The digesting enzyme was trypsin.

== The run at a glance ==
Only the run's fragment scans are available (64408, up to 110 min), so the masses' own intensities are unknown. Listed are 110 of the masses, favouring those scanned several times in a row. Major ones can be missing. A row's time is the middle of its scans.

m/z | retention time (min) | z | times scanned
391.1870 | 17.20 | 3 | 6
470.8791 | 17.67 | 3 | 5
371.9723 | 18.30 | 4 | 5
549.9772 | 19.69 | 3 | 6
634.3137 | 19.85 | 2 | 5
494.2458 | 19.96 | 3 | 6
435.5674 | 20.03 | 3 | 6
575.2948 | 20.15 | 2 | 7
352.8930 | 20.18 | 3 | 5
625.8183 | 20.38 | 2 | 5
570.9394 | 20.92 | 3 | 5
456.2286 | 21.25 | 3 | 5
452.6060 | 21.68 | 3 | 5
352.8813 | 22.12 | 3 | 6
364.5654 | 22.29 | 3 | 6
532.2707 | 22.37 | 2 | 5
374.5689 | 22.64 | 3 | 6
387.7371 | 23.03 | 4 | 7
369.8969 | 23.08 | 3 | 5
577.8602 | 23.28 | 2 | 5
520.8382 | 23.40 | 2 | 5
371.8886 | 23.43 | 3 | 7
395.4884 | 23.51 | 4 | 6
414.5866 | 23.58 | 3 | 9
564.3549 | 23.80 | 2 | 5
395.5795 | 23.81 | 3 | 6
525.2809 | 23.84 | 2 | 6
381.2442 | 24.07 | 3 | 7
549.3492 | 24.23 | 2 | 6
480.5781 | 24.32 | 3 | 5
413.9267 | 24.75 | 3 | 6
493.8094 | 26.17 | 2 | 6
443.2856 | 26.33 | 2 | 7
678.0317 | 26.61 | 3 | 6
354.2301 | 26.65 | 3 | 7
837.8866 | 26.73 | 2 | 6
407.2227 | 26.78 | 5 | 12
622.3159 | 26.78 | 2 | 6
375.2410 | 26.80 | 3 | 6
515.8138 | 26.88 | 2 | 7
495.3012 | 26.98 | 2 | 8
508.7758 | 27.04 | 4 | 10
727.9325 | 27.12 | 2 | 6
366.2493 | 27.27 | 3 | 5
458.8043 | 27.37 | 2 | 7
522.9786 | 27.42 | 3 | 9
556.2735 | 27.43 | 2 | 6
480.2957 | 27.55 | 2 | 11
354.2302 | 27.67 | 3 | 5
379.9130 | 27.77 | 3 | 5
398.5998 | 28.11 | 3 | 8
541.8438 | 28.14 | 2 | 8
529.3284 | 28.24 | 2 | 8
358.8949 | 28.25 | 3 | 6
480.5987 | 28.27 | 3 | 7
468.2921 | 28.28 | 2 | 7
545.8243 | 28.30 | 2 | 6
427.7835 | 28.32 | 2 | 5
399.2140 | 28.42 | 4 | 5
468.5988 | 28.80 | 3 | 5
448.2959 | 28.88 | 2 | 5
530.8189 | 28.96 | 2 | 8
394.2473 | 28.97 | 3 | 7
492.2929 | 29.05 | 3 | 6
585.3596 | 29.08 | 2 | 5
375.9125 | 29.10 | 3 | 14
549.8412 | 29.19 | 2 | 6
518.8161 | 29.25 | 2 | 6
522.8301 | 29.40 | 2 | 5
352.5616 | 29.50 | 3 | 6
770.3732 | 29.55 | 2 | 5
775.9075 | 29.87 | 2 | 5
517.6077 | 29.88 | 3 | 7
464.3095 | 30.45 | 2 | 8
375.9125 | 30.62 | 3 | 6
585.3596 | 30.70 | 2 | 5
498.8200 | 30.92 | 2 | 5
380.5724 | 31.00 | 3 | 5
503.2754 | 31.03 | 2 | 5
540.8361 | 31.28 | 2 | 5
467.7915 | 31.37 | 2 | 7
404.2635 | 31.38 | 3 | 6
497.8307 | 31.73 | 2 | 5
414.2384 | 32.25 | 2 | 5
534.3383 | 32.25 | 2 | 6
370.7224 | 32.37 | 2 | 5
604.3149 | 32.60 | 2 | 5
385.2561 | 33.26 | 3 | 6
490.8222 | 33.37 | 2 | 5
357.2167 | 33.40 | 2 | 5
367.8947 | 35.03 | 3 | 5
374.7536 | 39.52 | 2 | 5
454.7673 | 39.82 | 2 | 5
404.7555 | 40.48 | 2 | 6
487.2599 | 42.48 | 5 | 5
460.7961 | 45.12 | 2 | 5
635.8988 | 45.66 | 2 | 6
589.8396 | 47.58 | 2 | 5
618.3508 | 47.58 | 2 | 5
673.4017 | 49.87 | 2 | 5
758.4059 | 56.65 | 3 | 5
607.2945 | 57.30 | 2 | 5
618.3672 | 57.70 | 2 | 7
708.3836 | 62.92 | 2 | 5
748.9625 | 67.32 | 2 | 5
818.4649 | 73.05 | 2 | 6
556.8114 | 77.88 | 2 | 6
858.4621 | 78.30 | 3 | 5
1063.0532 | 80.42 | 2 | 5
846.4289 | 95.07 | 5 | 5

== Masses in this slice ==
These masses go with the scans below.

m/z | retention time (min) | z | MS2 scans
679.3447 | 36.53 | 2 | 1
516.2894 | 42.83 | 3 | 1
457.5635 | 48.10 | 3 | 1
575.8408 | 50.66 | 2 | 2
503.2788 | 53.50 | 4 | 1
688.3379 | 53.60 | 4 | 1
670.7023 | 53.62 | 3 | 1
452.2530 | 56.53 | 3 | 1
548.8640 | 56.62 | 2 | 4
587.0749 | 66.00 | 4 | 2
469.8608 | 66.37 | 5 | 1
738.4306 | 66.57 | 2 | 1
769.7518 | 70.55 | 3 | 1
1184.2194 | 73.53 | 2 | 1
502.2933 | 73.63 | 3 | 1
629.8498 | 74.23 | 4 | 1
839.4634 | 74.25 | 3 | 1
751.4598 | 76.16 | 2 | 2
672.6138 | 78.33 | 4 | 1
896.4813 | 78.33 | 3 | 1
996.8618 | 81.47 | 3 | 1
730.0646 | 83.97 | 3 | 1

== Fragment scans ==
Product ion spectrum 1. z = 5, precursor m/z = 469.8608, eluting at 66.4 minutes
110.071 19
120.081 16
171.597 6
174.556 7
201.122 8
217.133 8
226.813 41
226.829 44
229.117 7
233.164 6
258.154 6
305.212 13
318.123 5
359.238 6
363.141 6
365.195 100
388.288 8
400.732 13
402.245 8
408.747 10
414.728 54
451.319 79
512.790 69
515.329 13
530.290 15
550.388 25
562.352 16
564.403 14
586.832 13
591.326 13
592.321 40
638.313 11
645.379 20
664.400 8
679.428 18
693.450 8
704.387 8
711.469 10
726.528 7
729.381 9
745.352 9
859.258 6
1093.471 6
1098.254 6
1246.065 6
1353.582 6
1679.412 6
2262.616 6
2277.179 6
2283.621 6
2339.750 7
Candidate: (tmtpro)-SAEHVLTMLNEHEVK(tmtpro)
Probability correct: 99%
Peak identities:
110.071 immonium H
201.122 internal EV-CO
229.117 internal EV
305.212 intact tag
365.195 b4^2
408.747 y4^2
414.728 b5^2
451.319 y1
512.790 b7-H2O^2
530.290 y6^2
550.388 y2
586.832 y7^2
592.321 b3
679.428 y3
729.381 b4

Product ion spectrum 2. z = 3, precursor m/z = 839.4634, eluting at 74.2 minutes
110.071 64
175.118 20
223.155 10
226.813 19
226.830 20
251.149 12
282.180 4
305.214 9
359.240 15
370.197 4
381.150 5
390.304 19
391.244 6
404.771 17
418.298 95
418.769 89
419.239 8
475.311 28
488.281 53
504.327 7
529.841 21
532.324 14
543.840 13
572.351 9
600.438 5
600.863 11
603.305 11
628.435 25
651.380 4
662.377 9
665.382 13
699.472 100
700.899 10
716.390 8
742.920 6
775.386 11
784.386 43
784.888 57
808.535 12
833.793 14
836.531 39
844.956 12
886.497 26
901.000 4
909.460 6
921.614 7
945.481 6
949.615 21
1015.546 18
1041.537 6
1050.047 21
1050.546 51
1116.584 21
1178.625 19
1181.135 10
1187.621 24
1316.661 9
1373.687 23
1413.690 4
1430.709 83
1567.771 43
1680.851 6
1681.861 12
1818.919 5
Candidate: (tmtpro)-IPIAHLHGGEATEGLIDEAIR
Probability correct: 99%
Peak identities:
110.071 immonium H
175.118 y1
223.155 internal HL-CO
251.149 internal HL
282.180 internal PIA
305.214 intact tag
359.240 y3
381.150 internal HGGE
390.304 a1
418.298 b1
418.769 b5^2
419.239 internal PIAH
475.311 b6^2
488.281 y4
532.324 internal PIAHL
543.840 b7^2
572.351 b8^2
600.438 a3
600.863 b9^2
603.305 y5
628.435 b3
665.382 b10^2
699.472 b4
700.899 b11^2
716.390 y6
775.386 y15-H2O^2
784.386 y15^2
784.888 y15^2 M+1
808.535 a5
833.793 parent-NH3^3
836.531 b5
886.497 y8
901.000 b15^2
909.460 y17^2
921.614 a6
949.615 b6
1015.546 y9
1041.537 y20-NH3^2
1050.047 y20^2
1050.546 y20^2 M+1
1116.584 y10
1187.621 y11
1316.661 y12
1373.687 y13
1413.690 y14-NH3
1430.709 y14
1567.771 y15
1680.851 y16
1681.861 y16 M+1

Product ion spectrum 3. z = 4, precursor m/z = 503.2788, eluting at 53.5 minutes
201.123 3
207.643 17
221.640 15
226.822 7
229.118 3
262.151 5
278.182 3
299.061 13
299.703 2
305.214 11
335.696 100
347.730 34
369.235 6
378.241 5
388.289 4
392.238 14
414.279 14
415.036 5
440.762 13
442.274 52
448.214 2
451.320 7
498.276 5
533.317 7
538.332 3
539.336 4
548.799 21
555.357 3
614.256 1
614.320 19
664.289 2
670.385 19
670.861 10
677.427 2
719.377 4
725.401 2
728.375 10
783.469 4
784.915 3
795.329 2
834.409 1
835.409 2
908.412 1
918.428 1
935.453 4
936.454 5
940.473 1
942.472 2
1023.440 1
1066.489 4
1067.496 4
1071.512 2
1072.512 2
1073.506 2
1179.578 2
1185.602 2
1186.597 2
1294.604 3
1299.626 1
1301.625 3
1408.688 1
Candidate: (tmtpro)-HLDLMTDADSRK(tmtpro)
Probability correct: 99%
Peak identities:
201.123 internal LD-CO
221.640 b1^2
229.118 internal LD
278.182 b2^2
305.214 intact tag
335.696 b3^2
347.730 y3^2
392.238 b4^2
414.279 a1
440.762 y5^2
442.274 b1
451.320 y1
498.276 y6^2
548.799 y7^2
555.357 b2
614.320 y8^2
670.385 b3
670.861 y9^2
677.427 y3-NH3
728.375 y10^2
783.469 b4
784.915 y11^2

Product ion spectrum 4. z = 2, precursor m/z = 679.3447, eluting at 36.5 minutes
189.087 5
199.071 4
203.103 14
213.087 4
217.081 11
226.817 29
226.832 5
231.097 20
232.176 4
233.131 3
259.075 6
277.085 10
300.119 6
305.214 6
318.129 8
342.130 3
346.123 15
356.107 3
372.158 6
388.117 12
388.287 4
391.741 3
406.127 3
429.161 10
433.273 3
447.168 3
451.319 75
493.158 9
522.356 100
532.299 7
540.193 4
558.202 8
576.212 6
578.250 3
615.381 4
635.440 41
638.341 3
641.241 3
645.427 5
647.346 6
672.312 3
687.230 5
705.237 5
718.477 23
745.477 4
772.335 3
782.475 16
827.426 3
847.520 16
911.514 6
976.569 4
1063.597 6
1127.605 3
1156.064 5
Candidate: TESEEM(ox)LAK(tmtpro)
Probability correct: 99%
Peak identities:
189.087 internal ES-CO
199.071 internal ES-H2O
203.103 a2
213.087 b2-H2O
217.081 internal ES
231.097 b2
259.075 internal EM(ox)-H2O
277.085 internal EM(ox)
300.119 b3-H2O
305.214 intact tag
318.129 b3
346.123 internal ESE
388.117 internal EEM(ox)-H2O
391.741 y4^2
406.127 internal EEM(ox)
429.161 b4-H2O
447.168 b4
451.319 y1
493.158 internal SEEM(ox)
522.356 y2
558.202 b5-H2O
576.212 b5
635.440 y3
647.346 parent-CH4SO^2
705.237 b6-H2O
718.477 y4-CH4SO
772.335 b7-CH4SO
782.475 y4
847.520 y5-CH4SO
911.514 y5
1063.597 y7-CH4SO

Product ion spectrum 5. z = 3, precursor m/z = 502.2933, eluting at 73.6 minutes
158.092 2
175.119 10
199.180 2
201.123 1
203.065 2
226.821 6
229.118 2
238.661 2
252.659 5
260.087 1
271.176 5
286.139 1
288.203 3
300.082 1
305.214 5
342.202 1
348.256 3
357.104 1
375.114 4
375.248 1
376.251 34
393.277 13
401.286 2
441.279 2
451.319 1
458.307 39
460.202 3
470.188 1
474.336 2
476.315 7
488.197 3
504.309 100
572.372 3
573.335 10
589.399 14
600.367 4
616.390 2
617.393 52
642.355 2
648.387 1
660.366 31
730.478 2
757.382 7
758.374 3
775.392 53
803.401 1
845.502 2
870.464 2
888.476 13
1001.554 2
Candidate: (tmtpro)-AQLLDSDGLLR
Probability correct: 99%
Peak identities:
158.092 y1-NH3
175.119 y1
201.123 internal LD-CO
203.065 internal DS
229.118 internal LD
260.087 internal SDG
271.176 y2-NH3
286.139 internal DGL
288.203 y2
305.214 intact tag
342.202 internal LLD
348.256 a1
375.114 internal DSDG
376.251 b1
401.286 y3
441.279 y4-NH3
458.307 y4
476.315 a2
504.309 b2
573.335 y5
589.399 a3
600.367 b3-NH3
617.393 b3
642.355 y6-H2O
660.366 y6
730.478 b4
757.382 y7-H2O
775.392 y7
845.502 b5
870.464 y8-H2O
888.476 y8
1001.554 y9

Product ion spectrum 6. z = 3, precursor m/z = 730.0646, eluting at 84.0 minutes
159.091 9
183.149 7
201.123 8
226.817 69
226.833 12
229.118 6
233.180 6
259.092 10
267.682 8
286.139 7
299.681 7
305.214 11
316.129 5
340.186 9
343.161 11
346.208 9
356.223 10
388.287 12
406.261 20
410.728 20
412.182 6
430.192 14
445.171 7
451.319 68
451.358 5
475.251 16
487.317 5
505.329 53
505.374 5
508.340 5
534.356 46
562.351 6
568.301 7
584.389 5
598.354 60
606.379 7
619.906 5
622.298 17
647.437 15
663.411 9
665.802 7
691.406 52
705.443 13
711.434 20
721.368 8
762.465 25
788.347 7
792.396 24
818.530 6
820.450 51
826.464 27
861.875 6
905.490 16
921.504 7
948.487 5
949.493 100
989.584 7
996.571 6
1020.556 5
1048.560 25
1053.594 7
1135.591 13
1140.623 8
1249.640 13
Candidate: (tmtpro)-TVWEEVSGGLDIM(ox)K(tmtpro)
Probability correct: 99%
Peak identities:
159.091 immonium W
201.123 internal EV-CO
229.118 internal EV
259.092 internal EE
267.682 y2-CH4SO^2
286.139 internal GLD
299.681 y2^2
305.214 intact tag
316.129 internal WE
343.161 internal GGLD
356.223 y3^2
406.261 b1
445.171 internal WEE
451.319 y1
487.317 b2-H2O
505.329 b2
534.356 y2-CH4SO
598.354 y2
647.437 y3-CH4SO
663.411 a3
691.406 b3
711.434 y3
762.465 y4-CH4SO
820.450 b4
826.464 y4
921.504 a5
949.493 b5
996.571 y6
1048.560 b6
1053.594 y7
1135.591 b7
1140.623 y8
1249.640 b9

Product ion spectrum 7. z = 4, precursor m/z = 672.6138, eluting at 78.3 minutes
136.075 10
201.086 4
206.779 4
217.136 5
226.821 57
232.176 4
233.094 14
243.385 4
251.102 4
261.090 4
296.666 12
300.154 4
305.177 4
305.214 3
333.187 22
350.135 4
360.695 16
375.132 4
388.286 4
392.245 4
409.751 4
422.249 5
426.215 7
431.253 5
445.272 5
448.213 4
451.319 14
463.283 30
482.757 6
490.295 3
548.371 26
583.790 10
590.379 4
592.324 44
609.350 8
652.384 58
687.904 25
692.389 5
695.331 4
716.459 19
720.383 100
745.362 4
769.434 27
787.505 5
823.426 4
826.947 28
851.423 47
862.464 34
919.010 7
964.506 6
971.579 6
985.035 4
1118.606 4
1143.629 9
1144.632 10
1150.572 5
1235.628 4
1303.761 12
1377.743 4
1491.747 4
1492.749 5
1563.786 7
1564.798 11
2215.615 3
Candidate: (tmtpro)-SAEQMLADYAPLNK(tmtpro)VDSAR
Probability correct: 99%
Peak identities:
136.075 immonium Y
201.086 internal AE
300.154 internal LAD
305.214 intact tag
333.187 y3
350.135 internal ADY
392.245 b1
445.272 b2-H2O
448.213 y4
463.283 b2
490.295 y6^2
592.324 b3
652.384 y9^2
687.904 y10^2
692.389 a4
720.383 b4
769.434 y11^2
823.426 a5
826.947 y12^2
851.423 b5
862.464 y13^2
919.010 y14^2
964.506 b6
971.579 internal PLNK(tmtpro)VD
1150.572 b8
1303.761 y9

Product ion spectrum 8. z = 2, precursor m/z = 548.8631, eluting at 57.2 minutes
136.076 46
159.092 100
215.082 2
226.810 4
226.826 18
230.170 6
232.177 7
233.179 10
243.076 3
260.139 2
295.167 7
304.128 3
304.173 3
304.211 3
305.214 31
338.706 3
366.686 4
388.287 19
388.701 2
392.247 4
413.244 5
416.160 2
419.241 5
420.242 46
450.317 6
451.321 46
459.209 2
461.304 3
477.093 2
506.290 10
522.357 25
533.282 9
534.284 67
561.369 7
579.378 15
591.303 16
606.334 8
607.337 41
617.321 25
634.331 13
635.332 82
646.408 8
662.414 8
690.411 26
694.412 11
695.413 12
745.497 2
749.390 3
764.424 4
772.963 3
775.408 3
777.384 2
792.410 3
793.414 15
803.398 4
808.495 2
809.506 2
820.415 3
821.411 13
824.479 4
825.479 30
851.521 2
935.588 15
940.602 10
Candidate: unknown

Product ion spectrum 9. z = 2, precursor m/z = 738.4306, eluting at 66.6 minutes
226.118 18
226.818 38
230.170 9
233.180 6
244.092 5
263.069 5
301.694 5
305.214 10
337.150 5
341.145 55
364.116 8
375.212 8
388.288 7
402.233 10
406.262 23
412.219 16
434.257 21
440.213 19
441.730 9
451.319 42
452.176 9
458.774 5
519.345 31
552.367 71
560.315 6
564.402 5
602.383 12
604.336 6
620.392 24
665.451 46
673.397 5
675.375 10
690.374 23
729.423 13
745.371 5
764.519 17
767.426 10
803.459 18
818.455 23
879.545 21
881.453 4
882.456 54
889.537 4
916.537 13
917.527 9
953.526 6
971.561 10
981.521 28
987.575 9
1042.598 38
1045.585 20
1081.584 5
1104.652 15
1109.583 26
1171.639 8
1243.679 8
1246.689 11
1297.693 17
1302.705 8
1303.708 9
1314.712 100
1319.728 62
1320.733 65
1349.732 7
Candidate: (tmtpro)-EAGQLLANSLR
Probability correct: 99%
Peak identities:
305.214 intact tag
406.262 a1
434.257 b1
560.315 y5
673.397 y6
690.374 b4
729.423 parent-H2O^2
803.459 b5
916.537 b6
971.561 y9
987.575 b7
1042.598 y10
Looks chimeric with: (tmtpro)-TITM(ox)DVQPQDVITK(tmtpro), charge 3, m/z 738.41; its peaks: y1 451.319, b2 519.345, y2 552.367, b3 620.392, y3 665.451, y4 764.519, b4 767.426, y5 879.545, b5 882.456, b6 981.521, y7 1104.652, b7 1109.583

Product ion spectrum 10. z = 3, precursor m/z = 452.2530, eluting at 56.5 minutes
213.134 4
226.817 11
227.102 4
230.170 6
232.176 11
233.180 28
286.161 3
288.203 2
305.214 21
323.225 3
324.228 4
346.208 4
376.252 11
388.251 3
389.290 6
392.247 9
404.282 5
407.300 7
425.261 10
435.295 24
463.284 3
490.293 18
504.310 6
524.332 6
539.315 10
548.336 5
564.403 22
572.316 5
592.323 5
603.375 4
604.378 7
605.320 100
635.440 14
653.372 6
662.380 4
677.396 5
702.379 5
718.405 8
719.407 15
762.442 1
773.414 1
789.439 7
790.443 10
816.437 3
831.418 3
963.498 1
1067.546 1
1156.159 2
Candidate: (tmtpro)-SFYEVHIR
Probability correct: 90%
Peak identities:
213.134 y3^2
288.203 y2
305.214 intact tag
392.247 b1
425.261 y3
524.332 y4
539.315 b2
653.372 y5
702.379 b3
816.437 y6
831.418 b4
963.498 y7
1067.546 b6

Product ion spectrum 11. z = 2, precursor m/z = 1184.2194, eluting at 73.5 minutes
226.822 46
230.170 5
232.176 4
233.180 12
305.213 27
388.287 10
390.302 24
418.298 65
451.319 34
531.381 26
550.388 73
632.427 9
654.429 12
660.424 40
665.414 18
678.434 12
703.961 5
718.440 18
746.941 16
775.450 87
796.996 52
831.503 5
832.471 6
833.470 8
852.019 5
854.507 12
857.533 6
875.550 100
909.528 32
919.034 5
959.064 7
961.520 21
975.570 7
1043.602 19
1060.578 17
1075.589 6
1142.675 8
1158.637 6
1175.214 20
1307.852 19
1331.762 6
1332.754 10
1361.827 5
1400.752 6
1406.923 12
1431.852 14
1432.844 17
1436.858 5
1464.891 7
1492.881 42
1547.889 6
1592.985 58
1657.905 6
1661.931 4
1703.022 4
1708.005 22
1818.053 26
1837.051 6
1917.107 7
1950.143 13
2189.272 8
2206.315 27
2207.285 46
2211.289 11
Candidate: (tmtpro)-ILEN(deam)GEVK(tmtpro)PLDVK(tmtpro)
Probability correct: 99%
Peak identities:
305.213 intact tag
390.302 a1
418.298 b1
451.319 y1
531.381 b2
550.388 y2
632.427 a3
654.429 y6^2
660.424 b3
665.414 y3
703.961 y7^2
718.440 internal GEVK(tmtpro)
746.941 b8^2
775.450 b4
796.996 y9^2
832.471 b5
852.019 b10^2
854.507 y10^2
857.533 y5-H2O
875.550 y5
909.528 b11^2
919.034 y11^2
959.064 b12^2
961.520 b6
975.570 y12^2
1060.578 b7
1175.214 parent-H2O^2
1307.852 y6
1406.923 y7
1464.891 a8
1492.881 b8
1592.985 y9
1703.022 b10
1708.005 y10
1818.053 b11
1837.051 y11
1917.107 b12
1950.143 y12

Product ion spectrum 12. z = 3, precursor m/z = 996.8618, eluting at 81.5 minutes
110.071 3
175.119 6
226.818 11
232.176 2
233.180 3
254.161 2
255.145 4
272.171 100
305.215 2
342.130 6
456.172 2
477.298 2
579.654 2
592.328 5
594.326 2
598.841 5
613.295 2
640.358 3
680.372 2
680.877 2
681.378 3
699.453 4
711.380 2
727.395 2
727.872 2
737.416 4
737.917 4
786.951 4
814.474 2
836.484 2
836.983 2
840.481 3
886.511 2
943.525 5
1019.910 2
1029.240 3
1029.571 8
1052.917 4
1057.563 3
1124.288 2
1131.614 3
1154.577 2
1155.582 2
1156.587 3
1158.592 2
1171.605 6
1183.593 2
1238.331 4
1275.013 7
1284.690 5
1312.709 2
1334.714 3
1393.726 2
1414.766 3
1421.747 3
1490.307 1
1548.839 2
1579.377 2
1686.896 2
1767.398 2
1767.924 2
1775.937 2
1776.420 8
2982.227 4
Candidate: (tmtpro)-ATYSINNDGITLHLNGADDLGLIQR
Probability correct: 99%
Peak identities:
110.071 immonium H
175.119 y1
305.215 intact tag
477.298 b2
640.358 b3
699.453 y6
711.380 y13^2
727.395 b4
814.474 y7
840.481 b5
1057.563 y10
1154.577 y11-NH3
1155.582 y11-NH3 M+1
1156.587 y11-NH3 M+2
1171.605 y11
1183.593 b8
1284.690 y12
1334.714 b23-H2O^2
1421.747 y13
1686.896 b13-H2O

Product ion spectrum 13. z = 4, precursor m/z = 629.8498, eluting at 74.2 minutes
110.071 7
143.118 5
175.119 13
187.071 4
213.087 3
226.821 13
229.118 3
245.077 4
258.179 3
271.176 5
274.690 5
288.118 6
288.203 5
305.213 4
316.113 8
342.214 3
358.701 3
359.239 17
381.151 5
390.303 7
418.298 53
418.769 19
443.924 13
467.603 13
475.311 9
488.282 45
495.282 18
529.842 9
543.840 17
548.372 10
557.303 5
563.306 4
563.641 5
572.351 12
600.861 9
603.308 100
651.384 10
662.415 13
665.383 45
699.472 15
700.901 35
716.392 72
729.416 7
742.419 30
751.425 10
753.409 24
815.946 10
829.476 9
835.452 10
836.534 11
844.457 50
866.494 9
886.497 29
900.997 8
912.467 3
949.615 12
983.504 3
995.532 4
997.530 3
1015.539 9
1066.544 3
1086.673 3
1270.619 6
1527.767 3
The same neutral mass as scan 2, in a different charge state and at about the same time. The peaks in common include scan 2's b15^2, y1, y3, y4, y5, y6, y8 and y9.
Candidate: (tmtpro)-IPIAHLHGGEATEGLIDEAIR
Probability correct: 99%
Peak identities:
110.071 immonium H
175.119 y1
187.071 internal GE
229.118 internal ID
245.077 internal DE
271.176 y2-NH3
288.118 internal TEG
288.203 y2
305.213 intact tag
316.113 internal DEA
342.214 y3-NH3
358.701 y6^2
359.239 y3
381.151 internal HGGE
390.303 a1
418.298 b1
418.769 b5^2
443.924 b10^3
467.603 b11^3
475.311 b6^2
488.282 y4
543.840 b7^2
563.306 b14^3
563.641 b14^3 M+1
572.351 b8^2
600.861 b9^2
603.308 y5
665.383 b10^2
699.472 b4
700.901 b11^2
716.392 y6
742.419 b12-H2O^2
751.425 b12^2
815.946 b13^2
829.476 y7
835.452 b14-H2O^2
836.534 b5
844.457 b14^2
886.497 y8
900.997 b15^2
949.615 b6
997.530 y9-H2O
1015.539 y9
1086.673 b7
Looks chimeric with: (tmtpro)-YDGLIETMGGPK(tmtpro), charge 3, m/z 630.35; its peaks: y2 548.372, y4 662.415, b4 753.409, b5 866.494, b6 995.532

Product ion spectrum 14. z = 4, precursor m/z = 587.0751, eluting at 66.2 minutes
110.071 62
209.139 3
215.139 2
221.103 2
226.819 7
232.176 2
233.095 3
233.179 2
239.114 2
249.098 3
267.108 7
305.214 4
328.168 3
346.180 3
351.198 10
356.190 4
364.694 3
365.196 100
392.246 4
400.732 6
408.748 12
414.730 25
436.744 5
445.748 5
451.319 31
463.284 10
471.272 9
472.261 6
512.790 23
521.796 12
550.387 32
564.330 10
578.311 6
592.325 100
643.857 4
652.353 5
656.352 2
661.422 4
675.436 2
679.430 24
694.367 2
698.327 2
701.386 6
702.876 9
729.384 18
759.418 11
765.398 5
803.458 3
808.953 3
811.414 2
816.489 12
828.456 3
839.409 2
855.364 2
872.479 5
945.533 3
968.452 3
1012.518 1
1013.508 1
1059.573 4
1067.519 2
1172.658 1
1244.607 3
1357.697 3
Same neutral mass as scan 1, in a different charge state and at about the same time. Shared peaks include that scan's b3, b4, b4^2, b5^2, y1, y2, y3 and y4^2.
Candidate: (tmtpro)-SAEHVLTMLNEHEVK(tmtpro)
Probability correct: 99%
Peak identities:
110.071 immonium H
215.139 internal LT
233.095 internal TM
239.114 internal EH-CO
249.098 internal EH-H2O
267.108 internal EH
305.214 intact tag
328.168 internal LTM-H2O
346.180 internal LTM
356.190 b4-H2O^2
365.196 b4^2
392.246 b1
408.748 y4^2
414.730 b5^2
451.319 y1
463.284 b2
471.272 b6^2
512.790 b7-H2O^2
521.796 b7^2
550.387 y2
564.330 a3
578.311 b8-H2O^2
592.325 b3
643.857 b9^2
652.353 y8^2
661.422 y3-H2O
679.430 y3
694.367 y9-NH3^2
701.386 a4
702.876 y9^2
729.384 b4
759.418 y10^2
765.398 b11^2
808.953 y11^2
816.489 y4
828.456 b5
945.533 y5
1059.573 y6
1172.658 y7

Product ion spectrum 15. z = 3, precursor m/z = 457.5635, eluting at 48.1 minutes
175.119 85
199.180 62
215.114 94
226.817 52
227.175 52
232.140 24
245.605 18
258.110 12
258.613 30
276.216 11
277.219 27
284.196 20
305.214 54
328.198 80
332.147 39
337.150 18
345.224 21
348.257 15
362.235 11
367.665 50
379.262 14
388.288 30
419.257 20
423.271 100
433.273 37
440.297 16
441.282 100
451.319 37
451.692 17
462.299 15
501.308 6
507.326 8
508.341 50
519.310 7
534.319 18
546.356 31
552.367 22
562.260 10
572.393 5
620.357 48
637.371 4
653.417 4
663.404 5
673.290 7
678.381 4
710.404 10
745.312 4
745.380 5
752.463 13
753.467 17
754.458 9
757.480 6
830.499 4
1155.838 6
Candidate: none found

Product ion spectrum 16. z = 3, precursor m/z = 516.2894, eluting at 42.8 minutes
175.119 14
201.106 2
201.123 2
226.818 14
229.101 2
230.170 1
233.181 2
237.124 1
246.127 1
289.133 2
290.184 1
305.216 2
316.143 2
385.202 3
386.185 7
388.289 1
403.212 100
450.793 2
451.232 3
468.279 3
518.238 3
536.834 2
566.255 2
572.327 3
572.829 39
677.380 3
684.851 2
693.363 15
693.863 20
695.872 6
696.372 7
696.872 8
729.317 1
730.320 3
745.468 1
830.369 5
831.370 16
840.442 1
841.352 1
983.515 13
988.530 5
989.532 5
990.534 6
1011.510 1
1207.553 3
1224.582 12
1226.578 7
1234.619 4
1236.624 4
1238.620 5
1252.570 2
Candidate: (tmtpro)-YK(tmtpro)EDPMR
Probability correct: 95%
Peak identities:
175.119 y1
201.106 internal PM-CO
229.101 internal PM
289.133 y2-NH3
305.216 intact tag
385.202 y3-H2O
386.185 y3-NH3
403.212 y3
450.793 b2^2
468.279 b1
518.238 y4
572.829 b4^2
677.380 internal K(tmtpro)ED

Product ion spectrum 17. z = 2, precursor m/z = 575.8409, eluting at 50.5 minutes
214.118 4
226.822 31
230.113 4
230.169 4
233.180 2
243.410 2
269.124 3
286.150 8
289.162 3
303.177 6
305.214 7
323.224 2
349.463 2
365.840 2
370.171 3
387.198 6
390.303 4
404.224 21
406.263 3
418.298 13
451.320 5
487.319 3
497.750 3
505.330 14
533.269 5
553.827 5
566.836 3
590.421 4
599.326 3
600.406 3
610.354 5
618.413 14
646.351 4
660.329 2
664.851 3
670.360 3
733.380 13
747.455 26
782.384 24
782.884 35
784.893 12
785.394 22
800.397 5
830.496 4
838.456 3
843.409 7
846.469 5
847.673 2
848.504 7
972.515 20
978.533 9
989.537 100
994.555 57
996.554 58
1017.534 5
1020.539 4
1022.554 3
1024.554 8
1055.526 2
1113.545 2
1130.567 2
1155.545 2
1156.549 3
Candidate: (tmtpro)-LSLETQR
Probability correct: 99%
Peak identities:
286.150 y2-NH3
303.177 y2
305.214 intact tag
387.198 y3-NH3
390.303 a1
404.224 y3
418.298 b1
487.319 b2-H2O
505.330 b2
533.269 y4
566.836 parent-H2O^2
590.421 a3
600.406 b3-H2O
618.413 b3
646.351 y5
733.380 y6
747.455 b4
830.496 b5-H2O
848.504 b5

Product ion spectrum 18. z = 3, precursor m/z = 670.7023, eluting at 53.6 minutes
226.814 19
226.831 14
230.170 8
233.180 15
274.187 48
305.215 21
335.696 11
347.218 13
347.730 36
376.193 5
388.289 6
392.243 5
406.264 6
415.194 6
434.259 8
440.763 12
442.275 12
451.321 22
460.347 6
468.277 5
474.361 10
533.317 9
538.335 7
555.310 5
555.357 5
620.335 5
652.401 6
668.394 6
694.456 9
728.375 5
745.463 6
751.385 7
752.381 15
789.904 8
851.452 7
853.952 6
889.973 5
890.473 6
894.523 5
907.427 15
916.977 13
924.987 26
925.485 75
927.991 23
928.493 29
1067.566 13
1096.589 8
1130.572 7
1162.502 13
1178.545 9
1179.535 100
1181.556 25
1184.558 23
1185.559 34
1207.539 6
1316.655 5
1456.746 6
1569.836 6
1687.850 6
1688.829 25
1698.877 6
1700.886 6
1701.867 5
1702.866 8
The same neutral mass as scan 3, in a different charge state and at about the same time. Shared peaks include scan 3's b1, b2, b3^2, b4^2, y1, y3^2, y5^2 and y10^2.
Candidate: (tmtpro)-HLDLMTDADSRK(tmtpro)
Probability correct: 99%
Peak identities:
305.215 intact tag
335.696 b3^2
347.730 y3^2
392.243 b4^2
440.763 y5^2
442.275 b1
451.321 y1
555.357 b2
694.456 y3
728.375 y10^2
1096.589 y7
1130.572 b7
1316.655 b9

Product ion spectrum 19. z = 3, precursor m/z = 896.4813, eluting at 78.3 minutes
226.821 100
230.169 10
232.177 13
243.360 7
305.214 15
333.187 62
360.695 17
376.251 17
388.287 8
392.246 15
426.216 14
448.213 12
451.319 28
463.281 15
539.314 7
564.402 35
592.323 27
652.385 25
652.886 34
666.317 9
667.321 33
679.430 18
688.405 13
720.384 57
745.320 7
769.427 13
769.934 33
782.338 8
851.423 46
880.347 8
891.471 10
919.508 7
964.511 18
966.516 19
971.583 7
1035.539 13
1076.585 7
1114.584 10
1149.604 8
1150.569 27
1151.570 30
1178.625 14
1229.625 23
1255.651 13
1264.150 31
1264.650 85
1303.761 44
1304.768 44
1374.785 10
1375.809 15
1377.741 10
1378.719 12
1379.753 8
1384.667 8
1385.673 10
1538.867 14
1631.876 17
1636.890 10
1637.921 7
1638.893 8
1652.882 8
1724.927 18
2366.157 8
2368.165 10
Same neutral mass as scan 7, in a different charge state and at about the same time. The peaks in common include scan 7's b5, b6, b8, y3, y4, y9, y9^2 and y11^2.
Candidate: (tmtpro)-SAEQMLADYAPLNK(tmtpro)VDSAR
Probability correct: 99%
Peak identities:
305.214 intact tag
333.187 y3
392.246 b1
448.213 y4
463.281 b2
592.323 b3
652.385 y9^2
652.886 y9^2 M+1
720.384 b4
769.427 y11^2
851.423 b5
964.511 b6
971.583 internal PLNK(tmtpro)VD
1035.539 b7
1150.569 b8
1151.570 b8 M+1
1303.761 y9
1304.768 y9 M+1
1374.785 y10
1384.667 b10
1385.673 b10 M+1
1652.882 y12

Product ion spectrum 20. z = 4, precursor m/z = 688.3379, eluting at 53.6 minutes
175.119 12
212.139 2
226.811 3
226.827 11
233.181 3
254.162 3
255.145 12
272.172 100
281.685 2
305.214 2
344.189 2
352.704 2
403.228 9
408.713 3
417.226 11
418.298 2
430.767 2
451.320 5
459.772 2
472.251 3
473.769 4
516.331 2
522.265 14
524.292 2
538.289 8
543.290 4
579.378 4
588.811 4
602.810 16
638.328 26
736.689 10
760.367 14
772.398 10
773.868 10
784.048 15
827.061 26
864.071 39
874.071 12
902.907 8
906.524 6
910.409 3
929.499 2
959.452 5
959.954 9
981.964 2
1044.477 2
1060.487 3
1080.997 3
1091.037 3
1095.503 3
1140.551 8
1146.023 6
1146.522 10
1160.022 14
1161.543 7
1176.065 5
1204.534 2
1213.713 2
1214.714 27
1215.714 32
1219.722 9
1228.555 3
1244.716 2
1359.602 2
Candidate: (tmtpro)-RENELEEAVMSDRDTGAAAEPR
Probability correct: 99%
Peak identities:
175.119 y1
254.162 y2-H2O
255.145 y2-NH3
272.172 y2
305.214 intact tag
344.189 b3-NH3^2
352.704 b3^2
408.713 b4-NH3^2
417.226 b4^2
472.251 y4
473.769 b5^2
522.265 y10^2
538.289 b6^2
543.290 y5
602.810 b7^2
638.328 b8^2
736.689 b17^3
760.367 b18^3
772.398 y8
773.868 y15^2
784.048 b19^3
827.061 b20^3
902.907 y17^2
929.499 b5-NH3
959.452 y18^2
959.954 y18^2 M+1
1080.997 y20^2
1228.555 y12-NH3
1359.602 y13-NH3

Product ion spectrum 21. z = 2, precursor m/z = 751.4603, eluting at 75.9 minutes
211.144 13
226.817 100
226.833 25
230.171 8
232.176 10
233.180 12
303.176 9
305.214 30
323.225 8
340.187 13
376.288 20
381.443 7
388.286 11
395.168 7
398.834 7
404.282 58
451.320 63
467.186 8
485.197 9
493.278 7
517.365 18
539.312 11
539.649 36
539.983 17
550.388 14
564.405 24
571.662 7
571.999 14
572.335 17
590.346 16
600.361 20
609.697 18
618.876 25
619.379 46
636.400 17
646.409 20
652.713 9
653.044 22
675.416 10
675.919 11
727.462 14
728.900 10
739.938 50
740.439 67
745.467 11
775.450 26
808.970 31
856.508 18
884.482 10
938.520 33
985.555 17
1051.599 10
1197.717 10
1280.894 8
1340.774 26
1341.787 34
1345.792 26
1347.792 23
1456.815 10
Candidate: (tmtpro)-VIEEYLK(tmtpro)
Probability correct: 99%
Peak identities:
305.214 intact tag
376.288 a1
404.282 b1
451.320 y1
493.278 y5^2
517.365 b2
564.405 y2
646.409 b3
727.462 y3
775.450 b4
856.508 y4
938.520 b5
985.555 y5
1051.599 b6

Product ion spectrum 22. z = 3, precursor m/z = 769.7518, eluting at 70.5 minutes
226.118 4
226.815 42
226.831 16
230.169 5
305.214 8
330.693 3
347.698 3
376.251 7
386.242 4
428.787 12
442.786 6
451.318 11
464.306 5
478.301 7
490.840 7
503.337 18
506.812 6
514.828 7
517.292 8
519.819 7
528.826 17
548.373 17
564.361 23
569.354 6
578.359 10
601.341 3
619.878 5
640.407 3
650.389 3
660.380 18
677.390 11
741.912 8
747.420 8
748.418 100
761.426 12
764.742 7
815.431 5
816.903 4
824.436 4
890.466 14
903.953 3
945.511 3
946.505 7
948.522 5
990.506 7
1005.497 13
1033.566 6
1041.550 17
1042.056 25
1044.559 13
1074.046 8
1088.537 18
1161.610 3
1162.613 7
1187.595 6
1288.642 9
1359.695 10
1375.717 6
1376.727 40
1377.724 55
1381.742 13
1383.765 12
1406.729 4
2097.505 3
Candidate: (tmtpro)-RPVNIATVM(ox)DETPQLFR
Probability correct: 99%
Peak identities:
305.214 intact tag
330.693 y5^2
386.242 b4^2
442.786 b5^2
478.301 b6^2
519.819 b7-H2O^2
528.826 b7^2
569.354 b8-H2O^2
578.359 b8^2
640.407 b3-NH3
660.380 y5
748.418 parent-CH4SO^3
761.426 y6
815.431 b12-H2O^2
816.903 y14-H2O^2
824.436 b12^2
890.466 y7
1005.497 y8
1088.537 y9-CH4SO
1187.595 y10-CH4SO
1288.642 y11-CH4SO

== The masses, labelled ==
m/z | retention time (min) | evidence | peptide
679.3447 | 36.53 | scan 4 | TESEEM(ox)LAK(tmtpro)
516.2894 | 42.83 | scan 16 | (tmtpro)-YK(tmtpro)EDPMR
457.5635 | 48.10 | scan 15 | unknown
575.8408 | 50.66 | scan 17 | (tmtpro)-LSLETQR
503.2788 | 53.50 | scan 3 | (tmtpro)-HLDLMTDADSRK(tmtpro)
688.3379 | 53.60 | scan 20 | (tmtpro)-RENELEEAVMSDRDTGAAAEPR
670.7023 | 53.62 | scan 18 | (tmtpro)-HLDLMTDADSRK(tmtpro)
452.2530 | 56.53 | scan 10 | (tmtpro)-SFYEVHIR
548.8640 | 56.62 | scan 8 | unknown
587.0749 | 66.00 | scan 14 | (tmtpro)-SAEHVLTMLNEHEVK(tmtpro)
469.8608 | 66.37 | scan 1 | (tmtpro)-SAEHVLTMLNEHEVK(tmtpro)
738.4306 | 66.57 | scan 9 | (tmtpro)-EAGQLLANSLR
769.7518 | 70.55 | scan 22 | (tmtpro)-RPVNIATVM(ox)DETPQLFR
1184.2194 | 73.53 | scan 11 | (tmtpro)-ILEN(deam)GEVK(tmtpro)PLDVK(tmtpro)
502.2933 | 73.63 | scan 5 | (tmtpro)-AQLLDSDGLLR
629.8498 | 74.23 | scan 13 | (tmtpro)-IPIAHLHGGEATEGLIDEAIR
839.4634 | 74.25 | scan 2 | (tmtpro)-IPIAHLHGGEATEGLIDEAIR
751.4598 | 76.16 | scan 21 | (tmtpro)-VIEEYLK(tmtpro)
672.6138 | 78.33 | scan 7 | (tmtpro)-SAEQMLADYAPLNK(tmtpro)VDSAR
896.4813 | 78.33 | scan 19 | (tmtpro)-SAEQMLADYAPLNK(tmtpro)VDSAR
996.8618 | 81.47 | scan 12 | (tmtpro)-ATYSINNDGITLHLNGADDLGLIQR
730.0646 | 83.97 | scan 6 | (tmtpro)-TVWEEVSGGLDIM(ox)K(tmtpro)